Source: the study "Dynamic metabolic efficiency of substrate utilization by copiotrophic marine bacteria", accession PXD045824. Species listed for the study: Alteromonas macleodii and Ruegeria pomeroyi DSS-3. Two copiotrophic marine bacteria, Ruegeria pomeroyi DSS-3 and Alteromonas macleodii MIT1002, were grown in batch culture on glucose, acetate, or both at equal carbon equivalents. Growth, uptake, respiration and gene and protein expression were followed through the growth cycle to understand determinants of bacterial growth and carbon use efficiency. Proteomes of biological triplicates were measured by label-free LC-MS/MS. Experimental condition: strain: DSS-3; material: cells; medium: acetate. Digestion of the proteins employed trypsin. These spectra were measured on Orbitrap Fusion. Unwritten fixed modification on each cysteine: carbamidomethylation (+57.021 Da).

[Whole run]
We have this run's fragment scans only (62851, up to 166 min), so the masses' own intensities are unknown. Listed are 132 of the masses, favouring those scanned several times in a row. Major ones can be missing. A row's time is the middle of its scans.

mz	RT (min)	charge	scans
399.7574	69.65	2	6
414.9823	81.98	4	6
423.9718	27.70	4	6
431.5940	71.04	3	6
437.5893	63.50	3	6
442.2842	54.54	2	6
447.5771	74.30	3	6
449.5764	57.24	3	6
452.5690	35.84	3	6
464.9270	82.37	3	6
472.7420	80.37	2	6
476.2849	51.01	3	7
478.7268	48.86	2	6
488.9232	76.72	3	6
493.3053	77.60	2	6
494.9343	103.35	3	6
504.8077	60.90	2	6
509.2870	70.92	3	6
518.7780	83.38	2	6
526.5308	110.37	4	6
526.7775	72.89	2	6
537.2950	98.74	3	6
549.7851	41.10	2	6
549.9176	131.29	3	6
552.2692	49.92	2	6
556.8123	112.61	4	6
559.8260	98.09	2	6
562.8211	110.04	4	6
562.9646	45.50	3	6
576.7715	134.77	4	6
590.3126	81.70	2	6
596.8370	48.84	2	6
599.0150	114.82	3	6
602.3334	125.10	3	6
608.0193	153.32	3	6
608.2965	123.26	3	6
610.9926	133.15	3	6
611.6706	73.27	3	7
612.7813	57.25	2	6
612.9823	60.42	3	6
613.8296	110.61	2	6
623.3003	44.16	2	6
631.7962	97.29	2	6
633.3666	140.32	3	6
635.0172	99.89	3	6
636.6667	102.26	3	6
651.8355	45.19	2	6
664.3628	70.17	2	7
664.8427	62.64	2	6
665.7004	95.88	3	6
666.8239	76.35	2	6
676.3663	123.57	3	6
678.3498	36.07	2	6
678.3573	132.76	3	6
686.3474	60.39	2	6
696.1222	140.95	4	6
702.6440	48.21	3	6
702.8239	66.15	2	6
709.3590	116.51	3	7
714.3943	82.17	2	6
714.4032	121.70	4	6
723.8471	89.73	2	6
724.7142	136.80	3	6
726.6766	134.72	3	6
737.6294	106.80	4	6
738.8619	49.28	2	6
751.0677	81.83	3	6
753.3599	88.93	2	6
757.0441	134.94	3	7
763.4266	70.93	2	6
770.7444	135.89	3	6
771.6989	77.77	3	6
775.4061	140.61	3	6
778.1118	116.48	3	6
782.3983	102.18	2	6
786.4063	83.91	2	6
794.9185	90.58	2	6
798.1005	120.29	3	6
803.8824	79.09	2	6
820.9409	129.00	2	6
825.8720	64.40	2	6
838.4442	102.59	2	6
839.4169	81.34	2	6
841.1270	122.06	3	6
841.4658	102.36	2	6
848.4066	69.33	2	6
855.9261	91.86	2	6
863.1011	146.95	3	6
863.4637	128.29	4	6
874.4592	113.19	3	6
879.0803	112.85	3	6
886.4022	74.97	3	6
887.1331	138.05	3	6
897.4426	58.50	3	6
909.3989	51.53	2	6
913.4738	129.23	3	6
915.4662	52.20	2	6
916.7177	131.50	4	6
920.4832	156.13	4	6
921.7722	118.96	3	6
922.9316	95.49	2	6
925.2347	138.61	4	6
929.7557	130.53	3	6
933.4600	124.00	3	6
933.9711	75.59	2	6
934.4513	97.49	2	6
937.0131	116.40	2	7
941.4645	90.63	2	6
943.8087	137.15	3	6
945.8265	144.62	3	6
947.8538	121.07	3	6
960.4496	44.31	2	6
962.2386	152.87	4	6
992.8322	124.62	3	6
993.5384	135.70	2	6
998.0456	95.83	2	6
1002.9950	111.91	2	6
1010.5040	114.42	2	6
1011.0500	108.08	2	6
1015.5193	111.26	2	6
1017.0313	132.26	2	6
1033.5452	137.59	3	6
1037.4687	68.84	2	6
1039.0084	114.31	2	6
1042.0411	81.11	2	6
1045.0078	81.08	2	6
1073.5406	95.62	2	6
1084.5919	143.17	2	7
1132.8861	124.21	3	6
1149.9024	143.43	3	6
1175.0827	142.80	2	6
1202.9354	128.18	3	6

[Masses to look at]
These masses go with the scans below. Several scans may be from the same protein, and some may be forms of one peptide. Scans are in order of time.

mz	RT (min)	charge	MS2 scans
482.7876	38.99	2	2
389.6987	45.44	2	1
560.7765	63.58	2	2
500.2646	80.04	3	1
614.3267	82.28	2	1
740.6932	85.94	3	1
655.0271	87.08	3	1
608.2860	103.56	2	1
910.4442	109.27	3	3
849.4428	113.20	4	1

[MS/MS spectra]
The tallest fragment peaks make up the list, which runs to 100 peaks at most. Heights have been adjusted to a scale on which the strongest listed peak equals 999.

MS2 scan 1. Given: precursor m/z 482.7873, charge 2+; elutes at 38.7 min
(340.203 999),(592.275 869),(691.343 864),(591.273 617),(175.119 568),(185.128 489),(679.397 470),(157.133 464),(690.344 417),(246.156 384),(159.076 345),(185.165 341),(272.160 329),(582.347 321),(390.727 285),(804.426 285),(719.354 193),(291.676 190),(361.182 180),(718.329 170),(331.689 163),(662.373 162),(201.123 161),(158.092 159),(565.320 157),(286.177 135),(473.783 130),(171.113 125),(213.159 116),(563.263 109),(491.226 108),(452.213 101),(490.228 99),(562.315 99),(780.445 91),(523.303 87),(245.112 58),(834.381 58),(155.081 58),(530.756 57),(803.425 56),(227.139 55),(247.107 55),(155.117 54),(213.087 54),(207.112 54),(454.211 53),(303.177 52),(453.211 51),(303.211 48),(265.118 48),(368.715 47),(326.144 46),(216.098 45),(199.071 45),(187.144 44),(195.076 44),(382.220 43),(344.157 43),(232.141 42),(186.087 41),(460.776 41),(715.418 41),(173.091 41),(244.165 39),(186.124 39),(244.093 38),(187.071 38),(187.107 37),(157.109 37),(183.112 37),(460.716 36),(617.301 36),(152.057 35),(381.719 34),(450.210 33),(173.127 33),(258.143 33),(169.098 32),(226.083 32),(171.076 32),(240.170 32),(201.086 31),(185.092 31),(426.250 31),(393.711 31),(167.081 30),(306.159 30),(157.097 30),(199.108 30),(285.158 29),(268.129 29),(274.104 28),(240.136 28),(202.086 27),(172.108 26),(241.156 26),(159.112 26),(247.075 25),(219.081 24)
Peptide call: ALTPPGRPR - fair, 75%
Protein: Hydrolase, NUDIX family (SPO2759, Q5LPU0), if the peptide is right
Assignments: 157.109 = y1-H2O | 157.133 = a2 | 158.092 = y1-NH3 | 175.119 = y1 | 185.128 = b2 | 286.177 = b3 | 291.676 = y5++ | 331.689 = y6-NH3++ | 340.203 = y6++ | 381.719 = y7-H2O++ | 390.727 = y7++ | 473.783 = prec-H2O++ | 565.320 = y5-NH3 | 582.347 = y5 | 662.373 = y6-NH3 | 679.397 = y6 | 780.445 = y7
Probable co-eluting peptide: SAIVTEGER, charge 2, m/z 481.25; its peaks: 159.076 = b2 | 272.160 = b3 | 361.182 = y3 | 490.228 = y4 | 591.273 = y5 | 690.344 = y6 | 803.425 = y7

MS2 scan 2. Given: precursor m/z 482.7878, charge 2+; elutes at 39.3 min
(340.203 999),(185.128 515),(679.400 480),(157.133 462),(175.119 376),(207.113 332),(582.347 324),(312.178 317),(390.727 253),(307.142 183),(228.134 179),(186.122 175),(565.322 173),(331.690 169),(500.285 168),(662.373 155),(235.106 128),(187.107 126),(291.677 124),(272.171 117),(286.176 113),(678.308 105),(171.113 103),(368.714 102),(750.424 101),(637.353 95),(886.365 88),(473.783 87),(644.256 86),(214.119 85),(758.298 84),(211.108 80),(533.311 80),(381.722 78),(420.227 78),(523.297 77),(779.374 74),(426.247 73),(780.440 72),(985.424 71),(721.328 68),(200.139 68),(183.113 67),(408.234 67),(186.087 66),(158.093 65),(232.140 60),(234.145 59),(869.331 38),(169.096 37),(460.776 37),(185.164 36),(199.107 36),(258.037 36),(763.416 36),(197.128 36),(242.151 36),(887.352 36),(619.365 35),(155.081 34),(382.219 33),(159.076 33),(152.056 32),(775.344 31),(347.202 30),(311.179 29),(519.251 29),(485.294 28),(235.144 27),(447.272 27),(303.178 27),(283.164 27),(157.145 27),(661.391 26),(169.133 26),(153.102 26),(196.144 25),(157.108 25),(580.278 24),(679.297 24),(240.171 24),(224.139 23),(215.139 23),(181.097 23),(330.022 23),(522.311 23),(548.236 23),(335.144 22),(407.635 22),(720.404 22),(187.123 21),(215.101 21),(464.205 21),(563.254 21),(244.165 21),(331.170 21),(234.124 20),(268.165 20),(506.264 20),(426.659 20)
Peptide call: ALTPPGRPR - firm, 99%
Protein: Hydrolase, NUDIX family (SPO2759, Q5LPU0)
Assignments: 155.081 = int. PG | 157.108 = y1-H2O | 157.133 = a2 | 158.093 = y1-NH3 | 171.113 = int. TP-CO | 175.119 = y1 | 181.097 = int. TP-H2O | 185.128 = b2 | 197.128 = int. LT-H2O | 199.107 = int. TP | 215.139 = int. LT | 268.165 = b3-H2O | 272.171 = y2 | 283.164 = y5-NH3++ | 286.176 = b3 | 291.677 = y5++ | 331.690 = y6-NH3++ | 340.203 = y6++ | 347.202 = b7++ | 381.722 = y7-H2O++ | 390.727 = y7++ | 408.234 = int. PPGR | 447.272 = y8++ | 473.783 = prec-H2O++ | 485.294 = y4 | 565.322 = y5-NH3 | 582.347 = y5 | 662.373 = y6-NH3 | 679.400 = y6 | 763.416 = y7-NH3 | 780.440 = y7

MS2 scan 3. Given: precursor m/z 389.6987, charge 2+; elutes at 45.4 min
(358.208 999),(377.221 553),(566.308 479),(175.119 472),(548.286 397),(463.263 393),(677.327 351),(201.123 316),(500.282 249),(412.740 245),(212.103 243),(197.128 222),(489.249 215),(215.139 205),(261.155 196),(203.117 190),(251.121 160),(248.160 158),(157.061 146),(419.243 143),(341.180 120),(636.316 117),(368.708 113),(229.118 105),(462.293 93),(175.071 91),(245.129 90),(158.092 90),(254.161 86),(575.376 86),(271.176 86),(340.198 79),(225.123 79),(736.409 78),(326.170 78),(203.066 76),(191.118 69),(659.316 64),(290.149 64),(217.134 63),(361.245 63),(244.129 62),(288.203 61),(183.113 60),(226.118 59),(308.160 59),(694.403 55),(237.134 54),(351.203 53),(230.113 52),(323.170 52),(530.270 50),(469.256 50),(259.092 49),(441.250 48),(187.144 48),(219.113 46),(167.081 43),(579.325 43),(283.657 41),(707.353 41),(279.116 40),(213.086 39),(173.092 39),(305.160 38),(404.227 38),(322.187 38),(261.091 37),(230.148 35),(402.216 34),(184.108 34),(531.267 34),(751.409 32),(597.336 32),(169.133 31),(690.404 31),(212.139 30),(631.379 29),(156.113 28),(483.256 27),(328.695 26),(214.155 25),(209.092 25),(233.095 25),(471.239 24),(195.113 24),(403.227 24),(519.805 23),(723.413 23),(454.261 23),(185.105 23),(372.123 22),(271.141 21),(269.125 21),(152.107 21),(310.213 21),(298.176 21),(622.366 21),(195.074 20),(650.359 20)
Peptide call: AAFMPNK - firm, 98%
Protein: Hydrolase, NUDIX family (SPO2759, Q5LPU0)
Assignments: 244.129 = y2-NH3 | 245.129 = y4++ | 261.155 = y2 | 290.149 = b3 | 340.198 = y3-H2O | 341.180 = y3-NH3 | 358.208 = y3 | 471.239 = y4-H2O | 489.249 = y4 | 636.316 = y5 | 707.353 = y6
Probable co-eluting peptide: SDLTLTK, charge 2, m/z 389.22; its peaks: 203.066 = b2 | 248.160 = y2 | 361.245 = y3 | 462.293 = y4 | 575.376 = y5 | 690.404 = y6

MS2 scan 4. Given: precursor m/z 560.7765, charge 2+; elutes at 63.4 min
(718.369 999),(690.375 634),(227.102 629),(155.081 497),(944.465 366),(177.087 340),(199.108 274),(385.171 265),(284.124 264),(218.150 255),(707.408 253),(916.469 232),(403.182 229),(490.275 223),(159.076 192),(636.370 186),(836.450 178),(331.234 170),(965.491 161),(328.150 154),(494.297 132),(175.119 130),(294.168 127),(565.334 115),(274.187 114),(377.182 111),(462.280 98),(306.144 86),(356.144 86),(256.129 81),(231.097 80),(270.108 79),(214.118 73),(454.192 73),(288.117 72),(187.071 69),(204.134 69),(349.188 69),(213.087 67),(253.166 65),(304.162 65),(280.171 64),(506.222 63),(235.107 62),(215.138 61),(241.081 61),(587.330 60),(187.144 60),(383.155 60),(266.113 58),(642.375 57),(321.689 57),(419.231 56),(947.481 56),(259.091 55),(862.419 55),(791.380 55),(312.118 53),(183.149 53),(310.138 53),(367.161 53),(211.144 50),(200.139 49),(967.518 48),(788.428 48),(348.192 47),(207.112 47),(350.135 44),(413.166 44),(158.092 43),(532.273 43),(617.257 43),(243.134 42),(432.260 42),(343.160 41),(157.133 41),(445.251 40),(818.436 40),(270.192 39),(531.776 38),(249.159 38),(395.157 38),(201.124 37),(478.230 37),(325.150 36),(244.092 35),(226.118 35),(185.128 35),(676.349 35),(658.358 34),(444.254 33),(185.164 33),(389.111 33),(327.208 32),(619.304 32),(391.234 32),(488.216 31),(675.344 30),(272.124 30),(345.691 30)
Peptide call: LRGYPMPETG - firm, 99%
Protein: Hydrolase, NUDIX family (SPO2759, Q5LPU0)
Assignments: 159.076 = y2-H2O | 177.087 = y2 | 253.166 = b2-NH3 | 270.192 = b2 | 288.117 = y3-H2O | 294.168 = b5++ | 310.138 = int. PET-H2O | 328.150 = int. PET | 385.171 = y4-H2O | 403.182 = y4 | 462.280 = a4 | 490.275 = b4 | 587.330 = b5 | 690.375 = a6 | 718.369 = b6 | 916.469 = a8 | 944.465 = b8
Probable co-eluting peptide: GPEEAAAYIAK, charge 2, m/z 560.29; its peaks: 155.081 = b2 | 218.150 = y2 | 284.124 = b3 | 331.234 = y3 | 413.166 = b4 | 494.297 = y4 | 565.334 = y5 | 636.370 = y6 | 707.408 = y7 | 836.450 = y8 | 965.491 = y9

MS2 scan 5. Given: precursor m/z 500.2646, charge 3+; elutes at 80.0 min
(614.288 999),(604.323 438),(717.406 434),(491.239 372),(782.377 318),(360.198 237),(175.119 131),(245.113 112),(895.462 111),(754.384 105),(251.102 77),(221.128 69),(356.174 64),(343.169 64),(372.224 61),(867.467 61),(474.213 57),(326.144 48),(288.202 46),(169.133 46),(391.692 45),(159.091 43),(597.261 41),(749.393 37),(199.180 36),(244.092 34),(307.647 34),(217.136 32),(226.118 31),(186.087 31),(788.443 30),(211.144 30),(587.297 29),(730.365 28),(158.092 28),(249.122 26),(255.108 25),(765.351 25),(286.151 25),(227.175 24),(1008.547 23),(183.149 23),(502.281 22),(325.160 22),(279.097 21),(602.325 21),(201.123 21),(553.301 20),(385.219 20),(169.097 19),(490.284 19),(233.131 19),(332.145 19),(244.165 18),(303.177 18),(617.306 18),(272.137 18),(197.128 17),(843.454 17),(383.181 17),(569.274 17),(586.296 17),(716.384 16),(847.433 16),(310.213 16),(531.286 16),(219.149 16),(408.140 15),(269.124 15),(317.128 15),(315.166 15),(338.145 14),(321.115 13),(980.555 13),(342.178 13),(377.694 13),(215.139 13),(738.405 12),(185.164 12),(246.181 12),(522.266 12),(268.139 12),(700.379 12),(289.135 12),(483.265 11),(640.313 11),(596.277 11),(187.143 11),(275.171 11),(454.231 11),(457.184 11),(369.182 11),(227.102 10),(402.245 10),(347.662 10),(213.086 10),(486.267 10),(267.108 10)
Peptide call: DRLDNPAILMGQR - firm, 99%
Protein: Hydrolase, NUDIX family (SPO2759, Q5LPU0)
Assignments: 158.092 = y1-NH3 | 169.097 = int. PA | 175.119 = y1 | 186.087 = int. GQ | 199.180 = int. IL-CO | 227.175 = int. IL | 255.108 = b2-NH3 | 272.137 = b2 | 286.151 = y2-NH3 | 303.177 = y2 | 307.647 = b5++ | 317.128 = int. MGQ | 343.169 = y3-NH3 | 347.662 = b6-NH3++ | 356.174 = b6++ | 360.198 = y3 | 383.181 = b7-NH3++ | 385.219 = b3 | 391.692 = b7++ | 474.213 = y4-NH3 | 491.239 = y4 | 586.296 = a5 | 587.297 = y5-NH3 | 596.277 = b5-H2O | 597.261 = b5-NH3 | 604.323 = y5 | 614.288 = b5 | 700.379 = y6-NH3 | 717.406 = y6 | 754.384 = a7 | 765.351 = b7-NH3 | 782.377 = b7 | 788.443 = y7 | 867.467 = a8 | 895.462 = b8 | 980.555 = a9 | 1008.547 = b9

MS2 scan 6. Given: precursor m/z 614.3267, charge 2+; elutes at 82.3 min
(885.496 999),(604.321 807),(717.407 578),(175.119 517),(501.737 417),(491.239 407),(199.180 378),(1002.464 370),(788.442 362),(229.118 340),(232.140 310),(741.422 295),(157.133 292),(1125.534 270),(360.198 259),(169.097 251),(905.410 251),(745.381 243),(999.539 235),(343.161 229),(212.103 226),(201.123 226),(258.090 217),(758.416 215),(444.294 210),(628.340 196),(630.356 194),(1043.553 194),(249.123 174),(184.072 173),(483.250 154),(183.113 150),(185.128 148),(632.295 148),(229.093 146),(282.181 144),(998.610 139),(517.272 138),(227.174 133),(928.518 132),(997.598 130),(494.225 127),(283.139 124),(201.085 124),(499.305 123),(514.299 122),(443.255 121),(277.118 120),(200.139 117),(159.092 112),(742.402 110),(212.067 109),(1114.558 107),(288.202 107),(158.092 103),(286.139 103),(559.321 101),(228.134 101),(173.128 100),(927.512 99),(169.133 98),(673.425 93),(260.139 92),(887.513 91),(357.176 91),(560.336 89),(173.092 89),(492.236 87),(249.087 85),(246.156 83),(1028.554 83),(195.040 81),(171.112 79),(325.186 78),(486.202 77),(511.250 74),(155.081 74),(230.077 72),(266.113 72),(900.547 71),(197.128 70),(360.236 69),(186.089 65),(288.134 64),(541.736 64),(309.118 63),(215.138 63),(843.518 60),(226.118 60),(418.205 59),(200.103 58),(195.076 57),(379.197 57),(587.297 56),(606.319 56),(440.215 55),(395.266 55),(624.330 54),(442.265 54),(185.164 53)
Relative to scan 5, the neutral mass is about 271.13 Da lighter. The peaks in common include scan 5's y1, y3, y4, y5, y6 and y7. Shifted by that mass: that scan's b5 to 343.161 (b3 here), b7 to 511.250 (b5 here), b8 to 624.330 (b6 here).
Peptide call: LDNPAILMGQR - firm, 99%
Protein: Hydrolase, NUDIX family (SPO2759, Q5LPU0)
Assignments: 158.092 = y1-NH3 | 175.119 = y1 | 201.123 = a2 | 229.118 = b2 | 282.181 = int. PAI | 283.139 = int. NPA | 343.161 = b3 | 360.198 = y3 | 395.266 = int. PAIL | 440.215 = b4 | 443.255 = y8++ | 491.239 = y4 | 494.225 = b5-NH3 | 511.250 = b5 | 587.297 = y5-NH3 | 604.321 = y5 | 606.319 = b6-H2O | 624.330 = b6 | 717.407 = y6 | 788.442 = y7 | 885.496 = y8 | 999.539 = y9 | 1114.558 = y10
Probable co-eluting peptide: IIPCLDVADGR, charge 2, m/z 614.82; its peaks: 227.174 = b2 | 232.140 = y2 | 418.205 = y4 | 517.272 = y5 | 632.295 = y6 | 745.381 = y7 | 905.410 = y8 | 1002.464 = y9

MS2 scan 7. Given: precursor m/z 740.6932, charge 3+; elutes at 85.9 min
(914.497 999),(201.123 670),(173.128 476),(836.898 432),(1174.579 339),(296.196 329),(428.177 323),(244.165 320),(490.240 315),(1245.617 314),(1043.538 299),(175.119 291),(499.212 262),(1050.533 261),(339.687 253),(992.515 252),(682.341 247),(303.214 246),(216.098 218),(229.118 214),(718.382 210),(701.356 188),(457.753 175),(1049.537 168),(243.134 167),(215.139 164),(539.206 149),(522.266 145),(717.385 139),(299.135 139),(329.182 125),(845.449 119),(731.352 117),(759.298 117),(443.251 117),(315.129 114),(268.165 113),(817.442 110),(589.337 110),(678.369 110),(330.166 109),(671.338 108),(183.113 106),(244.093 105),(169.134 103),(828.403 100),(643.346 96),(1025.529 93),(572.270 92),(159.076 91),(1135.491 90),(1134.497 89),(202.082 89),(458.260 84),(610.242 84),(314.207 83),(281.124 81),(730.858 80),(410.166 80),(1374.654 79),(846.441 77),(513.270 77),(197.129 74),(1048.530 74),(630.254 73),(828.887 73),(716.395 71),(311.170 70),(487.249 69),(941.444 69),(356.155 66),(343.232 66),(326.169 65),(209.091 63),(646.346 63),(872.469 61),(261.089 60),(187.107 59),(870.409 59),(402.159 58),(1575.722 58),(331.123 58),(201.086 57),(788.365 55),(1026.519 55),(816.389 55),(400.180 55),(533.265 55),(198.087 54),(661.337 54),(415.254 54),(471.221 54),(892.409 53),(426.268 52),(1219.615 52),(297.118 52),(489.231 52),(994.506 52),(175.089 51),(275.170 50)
Peptide call: no reliable match

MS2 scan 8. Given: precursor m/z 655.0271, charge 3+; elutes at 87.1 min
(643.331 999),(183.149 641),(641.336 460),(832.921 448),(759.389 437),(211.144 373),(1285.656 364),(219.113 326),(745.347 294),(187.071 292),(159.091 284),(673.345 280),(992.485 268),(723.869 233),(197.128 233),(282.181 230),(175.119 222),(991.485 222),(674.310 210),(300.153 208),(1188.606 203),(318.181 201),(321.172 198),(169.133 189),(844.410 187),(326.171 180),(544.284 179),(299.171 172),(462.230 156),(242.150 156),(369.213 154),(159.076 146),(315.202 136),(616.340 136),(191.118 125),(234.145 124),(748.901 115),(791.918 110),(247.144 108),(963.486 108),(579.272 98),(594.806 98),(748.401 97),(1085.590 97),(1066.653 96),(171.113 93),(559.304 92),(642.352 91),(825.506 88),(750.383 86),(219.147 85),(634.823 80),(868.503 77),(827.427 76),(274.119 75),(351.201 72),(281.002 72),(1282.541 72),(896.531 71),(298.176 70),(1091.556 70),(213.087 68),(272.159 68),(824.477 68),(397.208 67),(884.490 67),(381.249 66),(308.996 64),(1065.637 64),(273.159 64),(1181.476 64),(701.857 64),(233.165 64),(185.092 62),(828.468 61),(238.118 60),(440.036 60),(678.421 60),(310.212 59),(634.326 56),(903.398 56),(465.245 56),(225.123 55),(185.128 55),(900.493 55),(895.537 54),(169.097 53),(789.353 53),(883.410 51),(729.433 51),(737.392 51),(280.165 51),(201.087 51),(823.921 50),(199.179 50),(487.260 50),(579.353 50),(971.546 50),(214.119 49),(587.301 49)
Peptide call: VPLASPLPPVCADRLTEK - firm, 99%
Protein: Hydrolase, NUDIX family (SPO2759, Q5LPU0)
Assignments: 169.133 = a2 | 197.128 = b2 | 272.159 = int. LAS | 280.165 = int. SPL-H2O | 282.181 = int. PLA | 298.176 = int. SPL | 310.212 = b3 | 369.213 = int. PLAS | 381.249 = b4 | 579.353 = int. PLASPL | 594.806 = y10++ | 634.326 = y11-H2O++ | 634.823 = y11-NH3++ | 643.331 = y11++ | 678.421 = b7 | 737.392 = b14++ | 748.401 = y13++ | 748.901 = y13++ isotope | 791.918 = y14++ | 827.427 = y15++ | 992.485 = y8 | 1091.556 = y9 | 1188.606 = y10 | 1285.656 = y11

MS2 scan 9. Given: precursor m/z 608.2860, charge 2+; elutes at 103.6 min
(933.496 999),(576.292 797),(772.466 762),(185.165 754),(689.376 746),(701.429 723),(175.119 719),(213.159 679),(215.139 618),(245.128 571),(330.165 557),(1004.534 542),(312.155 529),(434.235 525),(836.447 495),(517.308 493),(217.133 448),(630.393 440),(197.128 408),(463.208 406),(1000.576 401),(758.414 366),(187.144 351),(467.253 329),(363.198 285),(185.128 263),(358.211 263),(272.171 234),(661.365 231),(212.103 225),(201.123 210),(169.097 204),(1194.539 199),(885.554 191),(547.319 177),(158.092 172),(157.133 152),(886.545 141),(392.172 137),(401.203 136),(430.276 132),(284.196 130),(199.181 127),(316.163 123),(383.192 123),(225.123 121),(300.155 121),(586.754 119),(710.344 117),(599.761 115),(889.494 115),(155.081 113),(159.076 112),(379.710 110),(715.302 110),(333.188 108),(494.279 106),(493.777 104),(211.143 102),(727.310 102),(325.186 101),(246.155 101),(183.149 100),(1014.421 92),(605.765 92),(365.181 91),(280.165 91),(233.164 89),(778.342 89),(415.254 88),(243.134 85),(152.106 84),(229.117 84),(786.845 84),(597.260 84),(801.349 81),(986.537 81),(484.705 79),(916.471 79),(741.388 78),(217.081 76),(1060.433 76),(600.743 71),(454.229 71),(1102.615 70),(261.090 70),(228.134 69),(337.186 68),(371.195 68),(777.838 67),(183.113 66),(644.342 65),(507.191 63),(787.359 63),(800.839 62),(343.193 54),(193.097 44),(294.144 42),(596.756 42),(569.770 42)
Peptide call: not identified
Several fragments fit a peptide of similar m/z: LTDLAAISALAR, charge 2, m/z 607.86; its peaks: 175.119 = y1 | 215.139 = b2 | 246.155 = y2 | 330.165 = b3 | 430.276 = y4 | 517.308 = y5 | 630.393 = y6 | 701.429 = y7 | 772.466 = y8 | 885.554 = y9 | 1000.576 = y10

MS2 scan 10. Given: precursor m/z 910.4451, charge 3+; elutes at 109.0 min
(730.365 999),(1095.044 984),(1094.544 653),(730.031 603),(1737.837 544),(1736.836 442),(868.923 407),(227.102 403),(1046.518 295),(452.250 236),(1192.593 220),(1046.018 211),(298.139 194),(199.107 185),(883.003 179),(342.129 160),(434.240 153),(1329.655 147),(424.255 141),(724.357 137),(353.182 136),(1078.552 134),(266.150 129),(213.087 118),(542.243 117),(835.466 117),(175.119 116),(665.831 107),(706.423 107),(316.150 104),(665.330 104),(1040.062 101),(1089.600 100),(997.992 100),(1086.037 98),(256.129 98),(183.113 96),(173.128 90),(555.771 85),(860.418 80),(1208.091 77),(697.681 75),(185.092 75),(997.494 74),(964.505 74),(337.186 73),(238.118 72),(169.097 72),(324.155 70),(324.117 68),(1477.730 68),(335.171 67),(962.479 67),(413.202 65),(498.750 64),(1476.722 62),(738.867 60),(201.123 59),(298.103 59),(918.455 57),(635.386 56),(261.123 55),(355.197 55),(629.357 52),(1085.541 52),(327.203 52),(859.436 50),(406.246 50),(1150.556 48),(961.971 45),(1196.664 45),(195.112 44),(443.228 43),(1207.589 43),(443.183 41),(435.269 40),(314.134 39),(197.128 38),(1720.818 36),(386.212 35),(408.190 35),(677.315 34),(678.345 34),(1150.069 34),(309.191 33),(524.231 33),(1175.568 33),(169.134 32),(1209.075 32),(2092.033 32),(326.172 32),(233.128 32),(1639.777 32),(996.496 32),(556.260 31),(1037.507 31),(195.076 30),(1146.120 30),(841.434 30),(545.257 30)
Peptide call: VTDPEPPASVPYFHNNEEASLFLR - firm, 99%
Protein: Hydrolase, NUDIX family (SPO2759, Q5LPU0)
Assignments: 169.097 = int. PA | 169.134 = int. VP-CO | 173.128 = a2 | 175.119 = y1 | 183.113 = b2-H2O | 185.092 = int. DP-CO | 195.112 = int. PP | 197.128 = int. VP | 199.107 = int. PE-CO | 201.123 = b2 | 213.087 = int. DP | 227.102 = int. PE | 233.128 = int. PY-CO | 238.118 = int. PAS-H2O | 256.129 = int. PAS | 261.123 = int. PY | 266.150 = int. PPA | 298.139 = b3-H2O | 309.191 = y5-H2O++ | 314.134 = int. TDP | 316.150 = b3 | 324.117 = int. DPE-H2O | 324.155 = int. PEP | 342.129 = int. DPE | 353.182 = int. PPAS | 355.197 = int. PASV | 408.190 = int. PYF | 413.202 = b4 | 435.269 = y3 | 452.250 = int. PPASV | 524.231 = b5-H2O | 542.243 = b5 | 635.386 = y5 | 665.330 = y11++ | 665.831 = y11++ isotope | 706.423 = y6 | 738.867 = y12++ | 835.466 = y7 | 868.923 = y14++ | 918.455 = y15++ | 961.971 = y16++ | 962.479 = y16++ isotope | 964.505 = y8 | 997.494 = y17++ | 997.992 = y17++ isotope | 1037.507 = y18-NH3++ | 1046.018 = y18++ | 1046.518 = y18++ isotope | 1078.552 = y9 | 1085.541 = y19-H2O++ | 1086.037 = y19-NH3++ | 1094.544 = y19++ | 1095.044 = y19++ isotope | 1150.069 = y20-H2O++ | 1150.556 = y20-NH3++ | 1175.568 = y10-NH3 | 1192.593 = y10 | 1207.589 = y21++ | 1208.091 = y21++ isotope | 1329.655 = y11 | 1476.722 = y12 | 1477.730 = y12 isotope | 1639.777 = y13 | 1736.836 = y14 | 1737.837 = y14 isotope

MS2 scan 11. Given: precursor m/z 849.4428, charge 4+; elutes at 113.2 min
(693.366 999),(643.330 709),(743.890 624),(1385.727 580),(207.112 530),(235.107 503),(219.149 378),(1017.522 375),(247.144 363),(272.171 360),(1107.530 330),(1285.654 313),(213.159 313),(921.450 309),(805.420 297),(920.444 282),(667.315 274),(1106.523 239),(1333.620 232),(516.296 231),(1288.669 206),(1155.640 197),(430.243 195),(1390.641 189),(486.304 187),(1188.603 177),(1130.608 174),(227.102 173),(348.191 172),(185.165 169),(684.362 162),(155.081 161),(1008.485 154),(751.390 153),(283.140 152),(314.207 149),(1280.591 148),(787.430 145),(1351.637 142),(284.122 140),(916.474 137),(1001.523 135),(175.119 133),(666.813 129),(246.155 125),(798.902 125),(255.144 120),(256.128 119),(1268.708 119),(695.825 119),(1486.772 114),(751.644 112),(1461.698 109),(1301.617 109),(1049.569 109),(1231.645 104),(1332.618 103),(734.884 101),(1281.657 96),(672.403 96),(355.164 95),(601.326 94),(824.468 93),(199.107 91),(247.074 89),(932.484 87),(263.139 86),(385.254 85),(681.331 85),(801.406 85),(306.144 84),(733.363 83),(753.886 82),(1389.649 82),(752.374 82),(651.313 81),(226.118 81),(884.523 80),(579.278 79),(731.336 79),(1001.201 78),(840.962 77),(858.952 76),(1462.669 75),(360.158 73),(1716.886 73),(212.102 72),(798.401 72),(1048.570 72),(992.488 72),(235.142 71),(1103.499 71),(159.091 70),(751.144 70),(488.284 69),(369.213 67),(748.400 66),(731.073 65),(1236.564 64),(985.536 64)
Compared with scan 8, the neutral mass is about 1431.68 Da heavier. The peaks in common include scan 8's y8, y10, y11, y11++ and y13++.
Peptide call: FVFPGGAVDAEDARVPLASPLPPVCADRLTEK - tentative, 60%
Protein: Hydrolase, NUDIX family (SPO2759, Q5LPU0), if the peptide is right
Assignments: 219.149 = a2 | 247.144 = b2 | 643.330 = y11++ | 748.400 = y13++ | 751.144 = y29++++ | 751.390 = y29++++ isotope | 751.644 = y29++++ 2nd isotope | 992.488 = y8 | 1188.603 = y10 | 1285.654 = y11
Probable co-eluting peptide: LVTPGTLTEDALLEAR, charge 2, m/z 849.97; its peaks: 175.119 = y1 | 213.159 = b2 | 246.155 = y2 | 314.207 = b3 | 488.284 = y4 | 672.403 = y6 | 787.430 = y7 | 916.474 = y8 | 1017.522 = y9 | 1130.608 = y10 | 1231.645 = y11 | 1288.669 = y12 | 1385.727 = y13 | 1486.772 = y14

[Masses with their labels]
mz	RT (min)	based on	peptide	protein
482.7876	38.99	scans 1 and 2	ALTPPGRPR	Hydrolase, NUDIX family (Q5LPU0)
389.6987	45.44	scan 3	AAFMPNK	Hydrolase, NUDIX family (Q5LPU0)
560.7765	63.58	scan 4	LRGYPMPETG	Hydrolase, NUDIX family (Q5LPU0)
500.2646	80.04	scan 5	DRLDNPAILMGQR	Hydrolase, NUDIX family (Q5LPU0)
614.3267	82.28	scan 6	LDNPAILMGQR	Hydrolase, NUDIX family (Q5LPU0)
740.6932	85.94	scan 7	not assigned	-
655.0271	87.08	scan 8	VPLASPLPPVCADRLTEK	Hydrolase, NUDIX family (Q5LPU0)
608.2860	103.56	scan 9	not assigned	-
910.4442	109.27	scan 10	VTDPEPPASVPYFHNNEEASLFLR	Hydrolase, NUDIX family (Q5LPU0)
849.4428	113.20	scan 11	FVFPGGAVDAEDARVPLASPLPPVCADRLTEK (uncertain)	Hydrolase, NUDIX family (Q5LPU0), if the peptide is right

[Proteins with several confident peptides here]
- Scans 2, 3, 4, 5, 6, 8 and 10: 7 peptides of Hydrolase, NUDIX family (SPO2759, Q5LPU0). These scans cover residues 21-33, 37-43, 58-75, 135-143 and 202-235 of its 235 residues. Scans 1 and 11 may belong here too.